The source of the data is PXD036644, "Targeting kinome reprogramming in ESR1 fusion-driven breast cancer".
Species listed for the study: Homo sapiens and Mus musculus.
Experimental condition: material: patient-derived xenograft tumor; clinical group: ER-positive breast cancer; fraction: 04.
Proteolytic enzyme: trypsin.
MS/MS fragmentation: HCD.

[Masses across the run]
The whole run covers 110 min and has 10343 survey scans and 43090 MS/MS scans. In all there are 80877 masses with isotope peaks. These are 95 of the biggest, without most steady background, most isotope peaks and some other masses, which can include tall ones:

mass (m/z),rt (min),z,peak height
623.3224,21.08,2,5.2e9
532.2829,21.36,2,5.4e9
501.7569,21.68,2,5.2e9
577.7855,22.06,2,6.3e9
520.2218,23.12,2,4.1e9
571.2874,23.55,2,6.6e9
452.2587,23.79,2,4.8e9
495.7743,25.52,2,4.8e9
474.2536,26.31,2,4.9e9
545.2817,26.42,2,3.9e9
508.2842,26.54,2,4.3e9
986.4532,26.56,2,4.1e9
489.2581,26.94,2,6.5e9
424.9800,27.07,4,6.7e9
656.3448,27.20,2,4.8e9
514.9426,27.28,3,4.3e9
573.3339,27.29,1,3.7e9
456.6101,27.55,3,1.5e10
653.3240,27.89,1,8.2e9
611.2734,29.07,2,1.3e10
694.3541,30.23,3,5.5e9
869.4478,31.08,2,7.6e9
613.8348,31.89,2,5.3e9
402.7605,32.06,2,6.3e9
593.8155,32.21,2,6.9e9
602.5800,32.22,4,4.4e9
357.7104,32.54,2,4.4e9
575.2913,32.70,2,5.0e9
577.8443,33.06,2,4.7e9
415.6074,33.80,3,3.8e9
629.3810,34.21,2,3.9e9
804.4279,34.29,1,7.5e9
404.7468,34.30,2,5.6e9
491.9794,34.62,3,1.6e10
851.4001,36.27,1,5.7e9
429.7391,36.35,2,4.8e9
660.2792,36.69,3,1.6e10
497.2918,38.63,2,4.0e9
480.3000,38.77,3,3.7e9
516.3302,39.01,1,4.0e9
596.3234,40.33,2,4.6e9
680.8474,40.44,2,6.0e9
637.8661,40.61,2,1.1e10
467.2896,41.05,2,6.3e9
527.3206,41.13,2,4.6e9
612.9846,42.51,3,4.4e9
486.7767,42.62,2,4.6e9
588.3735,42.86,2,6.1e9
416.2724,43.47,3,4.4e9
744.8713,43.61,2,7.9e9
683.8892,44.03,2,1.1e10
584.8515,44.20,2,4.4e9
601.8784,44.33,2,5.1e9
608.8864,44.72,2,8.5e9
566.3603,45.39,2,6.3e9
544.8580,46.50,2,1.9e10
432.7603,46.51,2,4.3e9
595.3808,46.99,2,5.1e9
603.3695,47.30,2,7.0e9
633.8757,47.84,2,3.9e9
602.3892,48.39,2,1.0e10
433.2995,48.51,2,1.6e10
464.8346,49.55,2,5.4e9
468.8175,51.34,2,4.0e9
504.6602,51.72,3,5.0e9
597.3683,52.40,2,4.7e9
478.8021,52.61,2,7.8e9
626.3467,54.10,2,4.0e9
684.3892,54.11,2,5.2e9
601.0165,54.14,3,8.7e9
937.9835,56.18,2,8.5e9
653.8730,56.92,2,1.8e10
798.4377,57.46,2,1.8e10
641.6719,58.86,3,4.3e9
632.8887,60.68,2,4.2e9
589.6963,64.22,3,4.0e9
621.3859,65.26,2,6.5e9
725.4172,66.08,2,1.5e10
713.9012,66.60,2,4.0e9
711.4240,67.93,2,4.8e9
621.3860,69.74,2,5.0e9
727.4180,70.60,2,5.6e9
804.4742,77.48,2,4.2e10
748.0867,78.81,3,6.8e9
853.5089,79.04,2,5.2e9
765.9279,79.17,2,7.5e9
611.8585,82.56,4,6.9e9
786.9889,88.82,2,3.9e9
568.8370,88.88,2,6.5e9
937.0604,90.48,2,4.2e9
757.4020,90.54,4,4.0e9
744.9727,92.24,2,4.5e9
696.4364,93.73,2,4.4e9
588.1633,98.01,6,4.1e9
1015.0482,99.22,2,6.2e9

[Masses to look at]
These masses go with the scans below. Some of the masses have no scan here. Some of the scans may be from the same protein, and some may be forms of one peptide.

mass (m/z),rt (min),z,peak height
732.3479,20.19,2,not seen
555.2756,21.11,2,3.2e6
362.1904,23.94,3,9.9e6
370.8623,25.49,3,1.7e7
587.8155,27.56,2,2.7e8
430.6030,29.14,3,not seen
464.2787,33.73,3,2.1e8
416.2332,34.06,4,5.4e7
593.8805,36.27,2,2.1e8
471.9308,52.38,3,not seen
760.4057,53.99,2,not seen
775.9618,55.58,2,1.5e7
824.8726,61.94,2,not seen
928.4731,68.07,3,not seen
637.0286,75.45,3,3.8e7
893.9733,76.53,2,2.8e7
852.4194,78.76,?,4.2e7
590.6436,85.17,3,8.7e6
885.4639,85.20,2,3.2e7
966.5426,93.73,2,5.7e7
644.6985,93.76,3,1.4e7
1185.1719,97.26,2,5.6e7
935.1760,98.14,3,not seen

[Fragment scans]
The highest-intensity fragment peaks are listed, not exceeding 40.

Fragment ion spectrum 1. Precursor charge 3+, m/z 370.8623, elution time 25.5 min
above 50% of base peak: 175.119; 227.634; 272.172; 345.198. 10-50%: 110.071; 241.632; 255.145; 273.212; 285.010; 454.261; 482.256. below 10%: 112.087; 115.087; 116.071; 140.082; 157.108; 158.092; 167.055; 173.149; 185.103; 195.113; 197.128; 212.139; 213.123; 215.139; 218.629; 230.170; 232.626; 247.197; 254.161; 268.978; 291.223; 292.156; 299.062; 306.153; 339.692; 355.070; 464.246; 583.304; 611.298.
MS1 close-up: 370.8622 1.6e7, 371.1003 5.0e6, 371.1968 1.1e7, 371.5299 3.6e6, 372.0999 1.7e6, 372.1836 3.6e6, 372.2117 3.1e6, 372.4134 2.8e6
Suggested sequence: [+229.1629]-DHELDPR (favoured)
Protein: Hamartin (TSC1, Q92574, Homo sapiens), if the peptide is right
Interpreted peaks: y_2 272.172; b_1 345.198; y_1 175.119; b_2 482.256; immonium H 110.071; a_2 454.261; y_2-17 255.145; b_2^2+ 241.632; y_1-17 158.092; tag ion 230.170; b_3 611.298; b_3^2+ 306.153; y_2-18 254.161; b_2-18 464.246; a_3 583.304; b_2-18^2+ 232.626; immonium R-17 112.087; y_1-18 157.108

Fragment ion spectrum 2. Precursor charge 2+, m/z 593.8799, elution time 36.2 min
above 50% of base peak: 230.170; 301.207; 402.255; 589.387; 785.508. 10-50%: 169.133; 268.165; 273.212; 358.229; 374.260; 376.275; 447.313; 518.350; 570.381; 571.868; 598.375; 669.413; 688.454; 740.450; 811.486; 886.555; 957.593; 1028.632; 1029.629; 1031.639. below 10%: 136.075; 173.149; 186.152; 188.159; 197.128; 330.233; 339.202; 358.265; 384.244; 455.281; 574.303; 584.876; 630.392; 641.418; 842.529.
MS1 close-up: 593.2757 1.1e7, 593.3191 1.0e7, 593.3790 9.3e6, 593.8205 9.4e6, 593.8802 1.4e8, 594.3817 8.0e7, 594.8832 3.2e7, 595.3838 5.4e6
Suggested sequence: [+229.1629]-ATPVAAAK[+229.1629] (secure)
Protein: Microtubule-associated protein 1S (MAP1S, Q66K74, Homo sapiens)
Interpreted peaks: tag ion 230.170; y_6 785.508; b_1 301.207; b_2 402.255; y_4 589.387; y_3 518.350; y_1 376.275; y_2 447.313; a_1 273.212; a_2 374.260; b_5 669.413; b_6 740.450; b_4 598.375; y_7 886.555; a_4 570.381; y_5 688.454; internal PVA 268.165; b_7 811.486; internal PV-28 169.133; precursor-18^2+ 584.876; internal PVAA 339.202; internal PV 197.128; a_5 641.418; b_2-18 384.244; y_1-18 358.265

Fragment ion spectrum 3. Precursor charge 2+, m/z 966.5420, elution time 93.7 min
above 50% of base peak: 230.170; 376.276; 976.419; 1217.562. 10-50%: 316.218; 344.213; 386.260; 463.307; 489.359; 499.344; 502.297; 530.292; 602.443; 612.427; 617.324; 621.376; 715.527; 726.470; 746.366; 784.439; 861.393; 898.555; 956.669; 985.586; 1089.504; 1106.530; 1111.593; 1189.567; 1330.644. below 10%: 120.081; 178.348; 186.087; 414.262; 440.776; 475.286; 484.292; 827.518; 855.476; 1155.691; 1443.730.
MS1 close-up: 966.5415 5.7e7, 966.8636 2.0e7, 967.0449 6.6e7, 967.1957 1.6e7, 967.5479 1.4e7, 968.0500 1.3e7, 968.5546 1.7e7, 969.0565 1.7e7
Suggested sequence: [+229.1629]-NWSEDDLQLLIK[+229.1629] (secure)
Protein: DnaJ homolog subfamily C member 2 (DNAJC2, Q99543, Homo sapiens)
Interpreted peaks: b_6 976.419; tag ion 230.170; y_1 376.276; b_8 1217.562; b_1 344.213; b_5 861.393; b_7 1089.504; y_2 489.359; y_3 602.443; b_2 530.292; b_9 1330.644; a_2 502.297; a_1 316.218; y_4 715.527; b_3 617.324; b_4 746.366; a_8 1189.567; y_6 956.669; b_10 1443.730

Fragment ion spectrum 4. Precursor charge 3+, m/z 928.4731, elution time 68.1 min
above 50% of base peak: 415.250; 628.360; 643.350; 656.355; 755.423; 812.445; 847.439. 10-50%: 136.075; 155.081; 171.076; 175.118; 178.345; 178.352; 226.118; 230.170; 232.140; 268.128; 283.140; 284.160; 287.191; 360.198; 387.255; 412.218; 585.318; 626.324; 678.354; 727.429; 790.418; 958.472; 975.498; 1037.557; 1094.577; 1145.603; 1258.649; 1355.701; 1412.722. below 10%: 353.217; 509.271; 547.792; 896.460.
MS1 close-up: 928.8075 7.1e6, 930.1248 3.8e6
Suggested sequence: [+229.1629]-GQP[+15.9949]GAVGPQGYNGPP[+15.9949]GLQGFP[+15.9949]GLQGR (favoured)
Protein: Collagen alpha-2(IV) chain (Col4a2, P08122, Mus musculus), if the peptide is right
Interpreted peaks: b_5 656.355; y_6 643.350; b_6 755.423; b_2 415.250; b_7 812.445; a_5 628.360; y_8 847.439; y_12 1258.649; tag ion 230.170; b_4 585.318; y_9 975.498; a_6 727.429; internal P[+15.9949]G 171.076; a_2 387.255; internal P[+15.9949]GLQ 412.218; y_13 1355.701; y_6-17 626.324; y_1 175.118; internal GPQ 283.140; internal PQ 226.118; y_2 232.140; y_14 1412.722; immonium Y 136.075; y_13^2+ 678.354; y_9-17 958.472; internal P[+15.9949]GL 284.160; y_11 1145.603; b_1 287.191; b_9 1037.557; b_10 1094.577; internal GP 155.081; y_7 790.418; y_3 360.198; internal GPP[+15.9949] 268.128; internal PP[+15.9949]GLQ 509.271

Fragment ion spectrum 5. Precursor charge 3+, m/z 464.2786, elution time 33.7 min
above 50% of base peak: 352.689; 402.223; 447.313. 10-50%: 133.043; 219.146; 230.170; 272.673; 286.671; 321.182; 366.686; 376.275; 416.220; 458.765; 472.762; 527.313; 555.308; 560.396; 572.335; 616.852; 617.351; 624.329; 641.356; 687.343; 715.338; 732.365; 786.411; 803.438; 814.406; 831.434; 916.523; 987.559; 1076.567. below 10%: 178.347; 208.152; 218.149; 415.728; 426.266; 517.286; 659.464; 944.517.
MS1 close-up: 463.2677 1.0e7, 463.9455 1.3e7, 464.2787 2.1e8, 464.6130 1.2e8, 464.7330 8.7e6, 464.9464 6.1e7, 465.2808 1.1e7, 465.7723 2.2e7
Suggested sequence: [+229.1629]-RGEC[+57.0215]VLAK[+229.1629] (secure)
Protein: Gephyrin (GPHN, Q9NQX3, Homo sapiens)
Interpreted peaks: y_2 447.313; y_3 560.396; b_4^2+ 366.686; y_1 376.275; b_3-17 555.308; b_4-17 715.338; a_5 803.438; tag ion 230.170; b_3^2+ 286.671; b_3 572.335; immonium C(cam) 133.043; b_6^2+ 472.762; b_5-17 814.406; b_5 831.434; b_5^2+ 416.220; a_6 916.523; b_4 732.365; b_6 944.517; b_2-17 426.266; y_4 659.464

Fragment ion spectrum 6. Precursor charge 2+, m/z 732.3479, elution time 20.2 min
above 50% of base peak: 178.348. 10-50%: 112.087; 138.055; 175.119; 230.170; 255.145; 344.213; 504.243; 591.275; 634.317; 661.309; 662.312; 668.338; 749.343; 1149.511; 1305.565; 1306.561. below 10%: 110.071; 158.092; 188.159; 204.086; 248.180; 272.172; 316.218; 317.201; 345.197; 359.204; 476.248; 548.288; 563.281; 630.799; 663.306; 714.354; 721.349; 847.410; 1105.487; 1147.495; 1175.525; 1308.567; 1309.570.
Suggested sequence: [+229.1629]-SSGSGQNEESPR (secure)
Protein: F-box only protein 28 (FBXO28, Q9NVF7, Homo sapiens)
Interpreted peaks: tag ion 230.170; y_1 175.119; immonium R-17 112.087; y_2-17 255.145; y_2 272.172; y_1-17 158.092; y_11 1147.495; y_3 359.204; b_7 847.410; b_9 1105.487; b_1 317.201; b_4 548.288

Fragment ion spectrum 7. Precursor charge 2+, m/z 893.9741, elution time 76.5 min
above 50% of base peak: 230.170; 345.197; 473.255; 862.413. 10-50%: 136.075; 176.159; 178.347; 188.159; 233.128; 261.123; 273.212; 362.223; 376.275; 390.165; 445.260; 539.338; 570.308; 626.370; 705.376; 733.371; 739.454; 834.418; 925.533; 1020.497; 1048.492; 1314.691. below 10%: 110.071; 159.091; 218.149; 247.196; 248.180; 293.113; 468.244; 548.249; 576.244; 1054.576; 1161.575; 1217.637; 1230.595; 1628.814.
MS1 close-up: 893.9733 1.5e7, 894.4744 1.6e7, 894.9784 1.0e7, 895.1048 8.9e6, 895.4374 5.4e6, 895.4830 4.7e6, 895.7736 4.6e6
Suggested sequence: [+229.1629]-DQPYEWLSYK[+229.1629] (secure)
Protein: Long-chain-fatty-acid--CoA ligase 1 (ACSL1, P33121, Homo sapiens)
Interpreted peaks: b_1 345.197; tag ion 230.170; b_2 473.255; b_5 862.413; y_3 626.370; a_2 445.260; y_1 376.275; internal PYE 390.165; a_5 834.418; y_2 539.338; y_4 739.454; b_4 733.371; a_4 705.376; b_6 1048.492; y_5 925.533; b_3 570.308; a_6 1020.497; internal PY-28 233.128; immonium Y 136.075; internal PY 261.123; y_8 1314.691; b_7 1161.575; immonium W 159.091; internal YE 293.113; internal PYEW 576.244; y_6 1054.576; b_8-18 1230.595; y_7 1217.637

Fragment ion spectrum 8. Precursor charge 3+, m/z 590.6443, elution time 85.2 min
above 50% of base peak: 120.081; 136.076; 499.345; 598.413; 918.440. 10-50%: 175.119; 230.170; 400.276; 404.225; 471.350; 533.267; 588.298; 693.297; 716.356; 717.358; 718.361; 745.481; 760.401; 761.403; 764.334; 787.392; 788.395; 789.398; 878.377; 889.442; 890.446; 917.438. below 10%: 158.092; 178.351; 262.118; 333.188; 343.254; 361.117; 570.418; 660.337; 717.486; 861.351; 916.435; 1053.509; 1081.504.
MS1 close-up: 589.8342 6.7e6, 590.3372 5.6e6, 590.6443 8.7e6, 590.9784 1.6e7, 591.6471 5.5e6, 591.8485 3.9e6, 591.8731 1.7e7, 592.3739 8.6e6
Suggested sequence: [+229.1629]-LGVVFFNAC[+57.0215]EAASR (secure)
Protein: Microtubule-associated protein 1S (MAP1S, Q66K74, Homo sapiens)
Interpreted peaks: immonium F 120.081; b_4 598.413; b_3 499.345; b_5 745.481; tag ion 230.170; y_6 693.297; y_4 404.225; b_2 400.276; y_5 533.267; a_3 471.350; y_7 764.334; y_8 878.377; y_1 175.119; a_5 717.486; a_4 570.418; internal AC[+57.0215]E 361.117; y_1-17 158.092; y_3 333.188; y_8-17 861.351; internal FN 262.118; b_1 343.254

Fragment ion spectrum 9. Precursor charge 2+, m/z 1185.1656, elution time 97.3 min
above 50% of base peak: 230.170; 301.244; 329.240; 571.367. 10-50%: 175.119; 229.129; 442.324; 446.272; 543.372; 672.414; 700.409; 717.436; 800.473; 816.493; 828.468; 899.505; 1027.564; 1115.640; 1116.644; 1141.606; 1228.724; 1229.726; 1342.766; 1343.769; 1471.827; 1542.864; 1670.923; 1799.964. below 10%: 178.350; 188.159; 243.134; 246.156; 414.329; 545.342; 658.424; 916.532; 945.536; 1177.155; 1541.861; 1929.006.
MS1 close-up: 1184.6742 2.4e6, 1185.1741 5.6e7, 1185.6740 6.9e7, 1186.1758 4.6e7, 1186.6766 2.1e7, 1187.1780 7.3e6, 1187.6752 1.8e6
Suggested sequence: [+229.1629]-VLEEQAQNLGLEGTLVSLAR (secure)
Protein: Protein mono-ADP-ribosyltransferase PARP10 (PARP10, Q53GL7, Homo sapiens)
Interpreted peaks: tag ion 230.170; b_1 329.240; b_3 571.367; a_1 301.244; b_4 700.409; b_5 828.468; b_2 442.324; y_1 175.119; y_8 816.493; b_6 899.505; y_11 13C 1116.644; y_11 1115.640; b_7 1027.564; a_4 672.414; b_8 1141.606; a_5 800.473; y_4 446.272; a_3 543.372; y_13 13C 1343.769; y_12 13C 1229.726; y_12 1228.724; y_2-17 229.129; y_13 1342.766; y_5 545.342; y_9 945.536; y_15 1541.861; internal LE 243.134; y_6 658.424; y_2 246.156; a_2 414.329

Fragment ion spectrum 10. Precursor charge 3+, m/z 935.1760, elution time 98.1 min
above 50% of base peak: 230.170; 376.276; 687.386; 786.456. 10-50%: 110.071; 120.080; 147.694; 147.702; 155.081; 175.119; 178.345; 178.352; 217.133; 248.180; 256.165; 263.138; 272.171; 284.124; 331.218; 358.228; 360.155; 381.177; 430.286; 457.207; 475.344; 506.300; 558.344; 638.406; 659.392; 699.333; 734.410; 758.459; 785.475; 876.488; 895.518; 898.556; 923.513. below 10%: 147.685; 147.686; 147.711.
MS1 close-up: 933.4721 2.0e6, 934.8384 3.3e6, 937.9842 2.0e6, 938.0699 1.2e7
Suggested sequence: [+229.1629]-TVQEVHPGEPPFDLELFYVK[+229.1629] via the M+1 peak (secure)
Protein: Chromodomain-helicase-DNA-binding protein 6 (CHD6, Q8TD26, Homo sapiens)
Interpreted peaks: b_4 687.386; tag ion 230.170; y_1 376.276; b_5 786.456; immonium H 110.071; internal PPFD 457.207; b_3 558.344; internal PGE 284.124; immonium F 120.080; b_6 923.513; a_4 659.392; y_2 475.344; internal PFD 360.155; y_4 785.475; internal PG 155.081; b_2 430.286; a_6 895.518; internal YV 263.138; y_3 638.406; b_1 331.218; y_5 898.556; internal PGEP 381.177; internal PPFDLE 699.333; a_5 758.459

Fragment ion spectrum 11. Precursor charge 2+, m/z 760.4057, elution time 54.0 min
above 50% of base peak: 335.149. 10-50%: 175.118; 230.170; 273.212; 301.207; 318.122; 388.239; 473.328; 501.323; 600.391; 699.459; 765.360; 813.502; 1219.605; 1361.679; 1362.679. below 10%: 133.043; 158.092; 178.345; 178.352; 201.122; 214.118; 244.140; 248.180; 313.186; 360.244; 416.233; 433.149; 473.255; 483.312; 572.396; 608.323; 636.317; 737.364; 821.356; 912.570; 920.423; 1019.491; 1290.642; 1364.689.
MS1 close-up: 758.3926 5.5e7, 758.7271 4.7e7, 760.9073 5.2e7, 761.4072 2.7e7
Suggested sequence: [+229.1629]-ASLVVNVASDC[+57.0215]R (secure)
Protein: Probable glutathione peroxidase 8 (Gpx8, Q9D7B7, Mus musculus)
Interpreted peaks: y_2 335.149; b_4 600.391; tag ion 230.170; b_3 501.323; b_6 813.502; b_2 388.239; b_5 699.459; y_2-17 318.122; b_1 301.207; a_3 473.328; y_1 175.118; a_1 273.212; y_11 1219.605; internal VN 214.118; y_8 920.423; y_9 1019.491; y_1-17 158.092; a_2 360.244; y_7 821.356; a_4 572.396; b_7 912.570; immonium C(cam) 133.043; internal VVN 313.186; b_3-18 483.312; y_3-17 433.149; internal SL 201.122

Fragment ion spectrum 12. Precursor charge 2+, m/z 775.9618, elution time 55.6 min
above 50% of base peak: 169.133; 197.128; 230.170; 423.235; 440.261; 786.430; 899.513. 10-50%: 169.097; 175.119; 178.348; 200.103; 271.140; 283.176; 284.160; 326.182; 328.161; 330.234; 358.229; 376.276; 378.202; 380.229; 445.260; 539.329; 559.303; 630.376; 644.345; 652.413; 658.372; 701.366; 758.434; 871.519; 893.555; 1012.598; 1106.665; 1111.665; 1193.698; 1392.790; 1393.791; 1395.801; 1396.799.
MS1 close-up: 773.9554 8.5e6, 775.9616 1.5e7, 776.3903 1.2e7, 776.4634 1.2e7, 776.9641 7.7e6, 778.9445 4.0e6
Suggested sequence: [+229.1629]-QSNVQILVPPAR (secure)
Protein: POZ-, AT hook-, and zinc finger-containing protein 1 (PATZ1, Q9HBE1, Homo sapiens)
Interpreted peaks: b_5 786.430; y_4 440.261; tag ion 230.170; internal VP-28 169.133; internal VP 197.128; y_4-17 423.235; b_6 899.513; b_3 559.303; y_1 175.119; b_1 358.229; b_7 1012.598; b_4 658.372; a_1 330.234; y_3-17 326.182; y_11 1193.698; a_4 630.376; y_8 893.555; b_2 445.260; y_6 652.413; a_5 758.434; y_5 539.329; internal PA 169.097; y_10 1106.665; b_8 1111.665; a_6 871.519

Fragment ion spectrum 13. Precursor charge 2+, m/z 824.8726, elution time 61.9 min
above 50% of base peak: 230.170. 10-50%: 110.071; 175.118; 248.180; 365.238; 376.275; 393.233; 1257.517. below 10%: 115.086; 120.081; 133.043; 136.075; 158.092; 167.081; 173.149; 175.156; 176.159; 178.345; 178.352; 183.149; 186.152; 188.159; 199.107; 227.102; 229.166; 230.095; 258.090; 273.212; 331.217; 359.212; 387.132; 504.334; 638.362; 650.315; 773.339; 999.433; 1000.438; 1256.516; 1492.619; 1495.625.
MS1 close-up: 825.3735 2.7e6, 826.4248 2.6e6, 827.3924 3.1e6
Suggested sequence: [+229.1629]-YPC[+57.0215]PEC[+57.0215]GSFFR (probable)
Protein: POZ-, AT hook-, and zinc finger-containing protein 1 (PATZ1, Q9HBE1, Homo sapiens)
Interpreted peaks: tag ion 230.170; y_1 175.118; a_1 365.238; b_1 393.233; immonium F 120.081; y_8 13C 1000.438; internal C[+57.0215]PE 387.132; y_10 1256.516; y_8 999.433; y_1-17 158.092; immonium Y 136.075; b_3 650.315; y_6 773.339; immonium C(cam) 133.043

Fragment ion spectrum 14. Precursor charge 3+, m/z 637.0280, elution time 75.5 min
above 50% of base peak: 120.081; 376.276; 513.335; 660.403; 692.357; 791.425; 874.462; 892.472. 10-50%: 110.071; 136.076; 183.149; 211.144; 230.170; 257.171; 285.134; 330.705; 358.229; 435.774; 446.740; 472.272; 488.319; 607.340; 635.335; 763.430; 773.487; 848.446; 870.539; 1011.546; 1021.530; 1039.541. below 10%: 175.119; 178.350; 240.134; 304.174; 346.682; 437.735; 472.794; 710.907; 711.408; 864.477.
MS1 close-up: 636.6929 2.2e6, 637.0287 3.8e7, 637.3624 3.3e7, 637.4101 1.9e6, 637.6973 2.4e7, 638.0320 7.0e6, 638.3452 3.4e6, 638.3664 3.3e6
Suggested sequence: [+229.1629]-QNYGVTFPIFHK[+229.1629] (secure)
Protein: Probable glutathione peroxidase 8 (Gpx8, Q9D7B7, Mus musculus)
Interpreted peaks: b_4 692.357; y_1 376.276; y_2 513.335; immonium F 120.081; y_3 660.403; b_6 892.472; b_5 791.425; b_6-18 874.462; tag ion 230.170; y_2^2+ 257.171; y_5 870.539; b_2 472.272; internal PI-28 183.149; b_3 635.335; a_5 763.430; b_7 1039.541; y_3^2+ 330.705; internal PI 211.144; y_4 773.487; b_1 358.229; immonium Y 136.076; a_7 1011.546; a_3 607.340; immonium H 110.071; b_7-18 1021.530; internal FH 285.134; y_5^2+ 435.774; a_6 864.477

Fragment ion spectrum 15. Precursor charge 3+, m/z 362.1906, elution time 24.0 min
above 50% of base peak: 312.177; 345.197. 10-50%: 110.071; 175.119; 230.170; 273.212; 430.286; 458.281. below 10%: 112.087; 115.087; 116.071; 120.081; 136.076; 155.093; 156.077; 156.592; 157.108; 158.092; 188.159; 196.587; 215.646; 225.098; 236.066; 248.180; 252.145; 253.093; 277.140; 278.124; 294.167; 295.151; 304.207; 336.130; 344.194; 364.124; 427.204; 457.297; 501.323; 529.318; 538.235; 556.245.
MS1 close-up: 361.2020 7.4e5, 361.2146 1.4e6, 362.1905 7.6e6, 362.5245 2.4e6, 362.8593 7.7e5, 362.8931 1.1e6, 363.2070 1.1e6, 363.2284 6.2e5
Suggested sequence: [+229.1629]-DIAEDHR (secure)
Protein: Cullin-9 (CUL9, Q8IWT3, Homo sapiens)
Interpreted peaks: b_1 345.197; y_2 312.177; y_1 175.119; b_2 458.281; tag ion 230.170; a_2 430.286; immonium H 110.071; y_1-17 158.092; y_2^2+ 156.592; b_3 529.318; y_2-18 294.167; y_2-17 295.151; internal DH 253.093; immonium R-17 112.087; y_1-18 157.108; y_3 427.204; internal DH-28 225.098; y_4-18 538.235; a_3 501.323; y_4 556.245

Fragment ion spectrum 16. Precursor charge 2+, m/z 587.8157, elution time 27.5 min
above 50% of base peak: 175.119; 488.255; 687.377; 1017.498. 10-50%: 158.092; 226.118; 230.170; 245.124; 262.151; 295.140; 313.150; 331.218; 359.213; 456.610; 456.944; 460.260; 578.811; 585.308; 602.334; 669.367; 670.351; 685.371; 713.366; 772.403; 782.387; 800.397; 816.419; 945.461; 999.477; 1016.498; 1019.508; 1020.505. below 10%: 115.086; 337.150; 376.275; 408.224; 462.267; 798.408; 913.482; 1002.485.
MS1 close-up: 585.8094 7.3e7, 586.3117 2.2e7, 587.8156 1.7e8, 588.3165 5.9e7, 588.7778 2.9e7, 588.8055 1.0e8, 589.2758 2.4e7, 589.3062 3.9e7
Suggested sequence: [+229.1629]-EEPQSISR (secure)
Protein: Lipid droplet assembly factor 1 (LDAF1, Q96B96, Homo sapiens)
Interpreted peaks: y_6 687.377; b_2 488.255; y_1 175.119; b_5 800.397; tag ion 230.170; b_1 359.213; b_4 713.366; b_5-18 782.387; internal PQ 226.118; y_7 816.419; a_2 460.260; a_1 331.218; internal PQS 313.150; y_2-17 245.124; y_1-17 158.092; a_5 772.403; a_4 685.371; precursor-18^2+ 578.811; internal PQS-18 295.140; b_3 585.308; y_6-17 670.351; y_2 262.151; y_6-18 669.367; y_4 462.267; y_7-18 798.408; b_6 913.482

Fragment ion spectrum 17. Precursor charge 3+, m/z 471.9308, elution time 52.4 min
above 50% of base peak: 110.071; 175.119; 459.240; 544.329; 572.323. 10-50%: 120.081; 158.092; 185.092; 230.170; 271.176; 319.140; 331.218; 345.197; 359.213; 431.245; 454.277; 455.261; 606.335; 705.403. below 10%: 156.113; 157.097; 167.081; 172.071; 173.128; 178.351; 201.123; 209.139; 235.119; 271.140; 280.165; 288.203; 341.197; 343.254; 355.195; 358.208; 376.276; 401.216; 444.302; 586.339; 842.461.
Suggested sequence: [+229.1629]-DNIHVGNFLR (secure)
Protein: DNA-directed primase/polymerase protein (PRIMPOL, Q96LW4, Homo sapiens)
Interpreted peaks: immonium H 110.071; b_2 459.240; b_3 572.323; a_3 544.329; y_1 175.119; y_5 606.335; y_6 705.403; tag ion 230.170; b_1 345.197; a_2 431.245; y_2-17 271.176; internal GNF 319.140; y_1-17 158.092; immonium F 120.081; internal GN 172.071; b_4^2+ 355.195; internal VGN 271.140; y_2 288.203; y_7 842.461; internal VG 157.097

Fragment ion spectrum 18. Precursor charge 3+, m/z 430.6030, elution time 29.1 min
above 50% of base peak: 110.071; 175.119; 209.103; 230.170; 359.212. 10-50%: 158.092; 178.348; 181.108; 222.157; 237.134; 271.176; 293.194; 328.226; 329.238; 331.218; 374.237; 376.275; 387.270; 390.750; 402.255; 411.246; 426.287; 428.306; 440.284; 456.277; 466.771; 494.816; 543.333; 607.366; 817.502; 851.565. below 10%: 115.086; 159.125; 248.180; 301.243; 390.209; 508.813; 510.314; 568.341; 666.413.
Suggested sequence: [+229.1629]-SRPLPVHVR (secure)
Protein: Immunoglobulin superfamily member 8 (IGSF8, Q969P0, Homo sapiens)
Interpreted peaks: tag ion 230.170; immonium H 110.071; y_1 175.119; b_2-17 456.277; y_5 607.366; b_6^2+ 440.284; y_1-17 158.092; y_7 817.502; y_3 411.246; b_5^2+ 390.750; b_7^2+ 508.813; b_4-17 666.413; y_4 510.314

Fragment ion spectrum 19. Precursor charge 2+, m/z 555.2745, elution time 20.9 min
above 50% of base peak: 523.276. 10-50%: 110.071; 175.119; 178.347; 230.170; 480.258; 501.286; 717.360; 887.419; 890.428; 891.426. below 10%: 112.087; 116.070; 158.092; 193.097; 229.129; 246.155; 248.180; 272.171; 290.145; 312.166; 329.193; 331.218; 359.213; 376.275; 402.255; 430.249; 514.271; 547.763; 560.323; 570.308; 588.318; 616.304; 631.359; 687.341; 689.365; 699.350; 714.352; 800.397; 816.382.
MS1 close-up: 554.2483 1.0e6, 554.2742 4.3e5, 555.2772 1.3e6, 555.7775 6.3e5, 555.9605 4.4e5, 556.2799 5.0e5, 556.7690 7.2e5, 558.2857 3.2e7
Suggested sequence: [+229.1629]-EAASEM[+15.9949]AR (probable)
Protein: Cullin-9 (CUL9, Q8IWT3, Homo sapiens)
Interpreted peaks: precursor-64^2+ 523.276; y_1 175.119; tag ion 230.170; b_5 717.360; b_3 501.286; b_4 588.318; a_5 689.365; y_1-17 158.092; y_7-64 687.341; b_1 359.213; b_6-64 800.397; y_3-64 329.193; a_1 331.218; b_2 430.249; y_2 246.155; immonium R-17 112.087; a_2 402.255; b_4-18 570.308; y_2-17 229.129; y_6-64 616.304; b_5-18 699.350; a_4 560.323

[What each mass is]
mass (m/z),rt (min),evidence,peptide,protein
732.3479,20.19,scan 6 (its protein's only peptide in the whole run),[+229.1629]-SSGSGQNEESPR,FBXO28 (rests on one peptide)
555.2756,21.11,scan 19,[+229.1629]-EAASEM[+15.9949]AR,CUL9
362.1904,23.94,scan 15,[+229.1629]-DIAEDHR,CUL9
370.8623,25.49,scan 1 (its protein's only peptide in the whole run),[+229.1629]-DHELDPR (uncertain),"TSC1, if the peptide is right (rests on one peptide)"
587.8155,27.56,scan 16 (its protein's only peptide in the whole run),[+229.1629]-EEPQSISR,LDAF1 (rests on one peptide)
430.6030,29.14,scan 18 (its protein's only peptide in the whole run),[+229.1629]-SRPLPVHVR,IGSF8 (rests on one peptide)
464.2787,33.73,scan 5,[+229.1629]-RGEC[+57.0215]VLAK[+229.1629],GPHN
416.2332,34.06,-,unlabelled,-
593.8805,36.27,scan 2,[+229.1629]-ATPVAAAK[+229.1629],MAP1S
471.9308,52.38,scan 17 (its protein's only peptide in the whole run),[+229.1629]-DNIHVGNFLR,PRIMPOL (rests on one peptide)
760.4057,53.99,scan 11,[+229.1629]-ASLVVNVASDC[+57.0215]R,Gpx8
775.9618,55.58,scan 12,[+229.1629]-QSNVQILVPPAR,PATZ1
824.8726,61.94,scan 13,[+229.1629]-YPC[+57.0215]PEC[+57.0215]GSFFR,PATZ1
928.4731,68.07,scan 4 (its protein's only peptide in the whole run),[+229.1629]-GQP[+15.9949]GAVGPQGYNGPP[+15.9949]GLQGFP[+15.9949]GLQGR (uncertain),"Col4a2, if the peptide is right (rests on one peptide)"
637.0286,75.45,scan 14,[+229.1629]-QNYGVTFPIFHK[+229.1629],Gpx8
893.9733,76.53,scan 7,[+229.1629]-DQPYEWLSYK[+229.1629],ACSL1
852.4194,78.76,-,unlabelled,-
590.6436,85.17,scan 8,[+229.1629]-LGVVFFNAC[+57.0215]EAASR,MAP1S
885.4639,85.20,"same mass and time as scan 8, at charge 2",[+229.1629]-LGVVFFNAC[+57.0215]EAASR,MAP1S
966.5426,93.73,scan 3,[+229.1629]-NWSEDDLQLLIK[+229.1629],DNAJC2
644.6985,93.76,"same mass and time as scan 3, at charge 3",[+229.1629]-NWSEDDLQLLIK[+229.1629],DNAJC2
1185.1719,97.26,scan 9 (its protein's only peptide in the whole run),[+229.1629]-VLEEQAQNLGLEGTLVSLAR,PARP10 (rests on one peptide)
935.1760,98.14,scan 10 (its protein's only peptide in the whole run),[+229.1629]-TVQEVHPGEPPFDLELFYVK[+229.1629] via the M+1 peak,CHD6 (rests on one peptide)

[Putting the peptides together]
- Scans 2 and 8: 2 peptides of Microtubule-associated protein 1S (MAP1S, Q66K74, Homo sapiens). These scans cover residues 334-347 and 878-885 of its 1059 residues.
- Scans 11 and 14: 2 peptides of Probable glutathione peroxidase 8 (Gpx8, Q9D7B7, Mus musculus). These scans cover residues 69-80 and 128-139 of its 209 residues.
- Scans 12 and 13: 2 peptides of POZ-, AT hook-, and zinc finger-containing protein 1 (PATZ1, Q9HBE1, Homo sapiens). These scans cover residues 158-169 and 605-615 of its 687 residues.
- Scans 15 and 19: 2 peptides of Cullin-9 (CUL9, Q8IWT3, Homo sapiens). These scans cover residues 659-666 and 1328-1334 of its 2517 residues.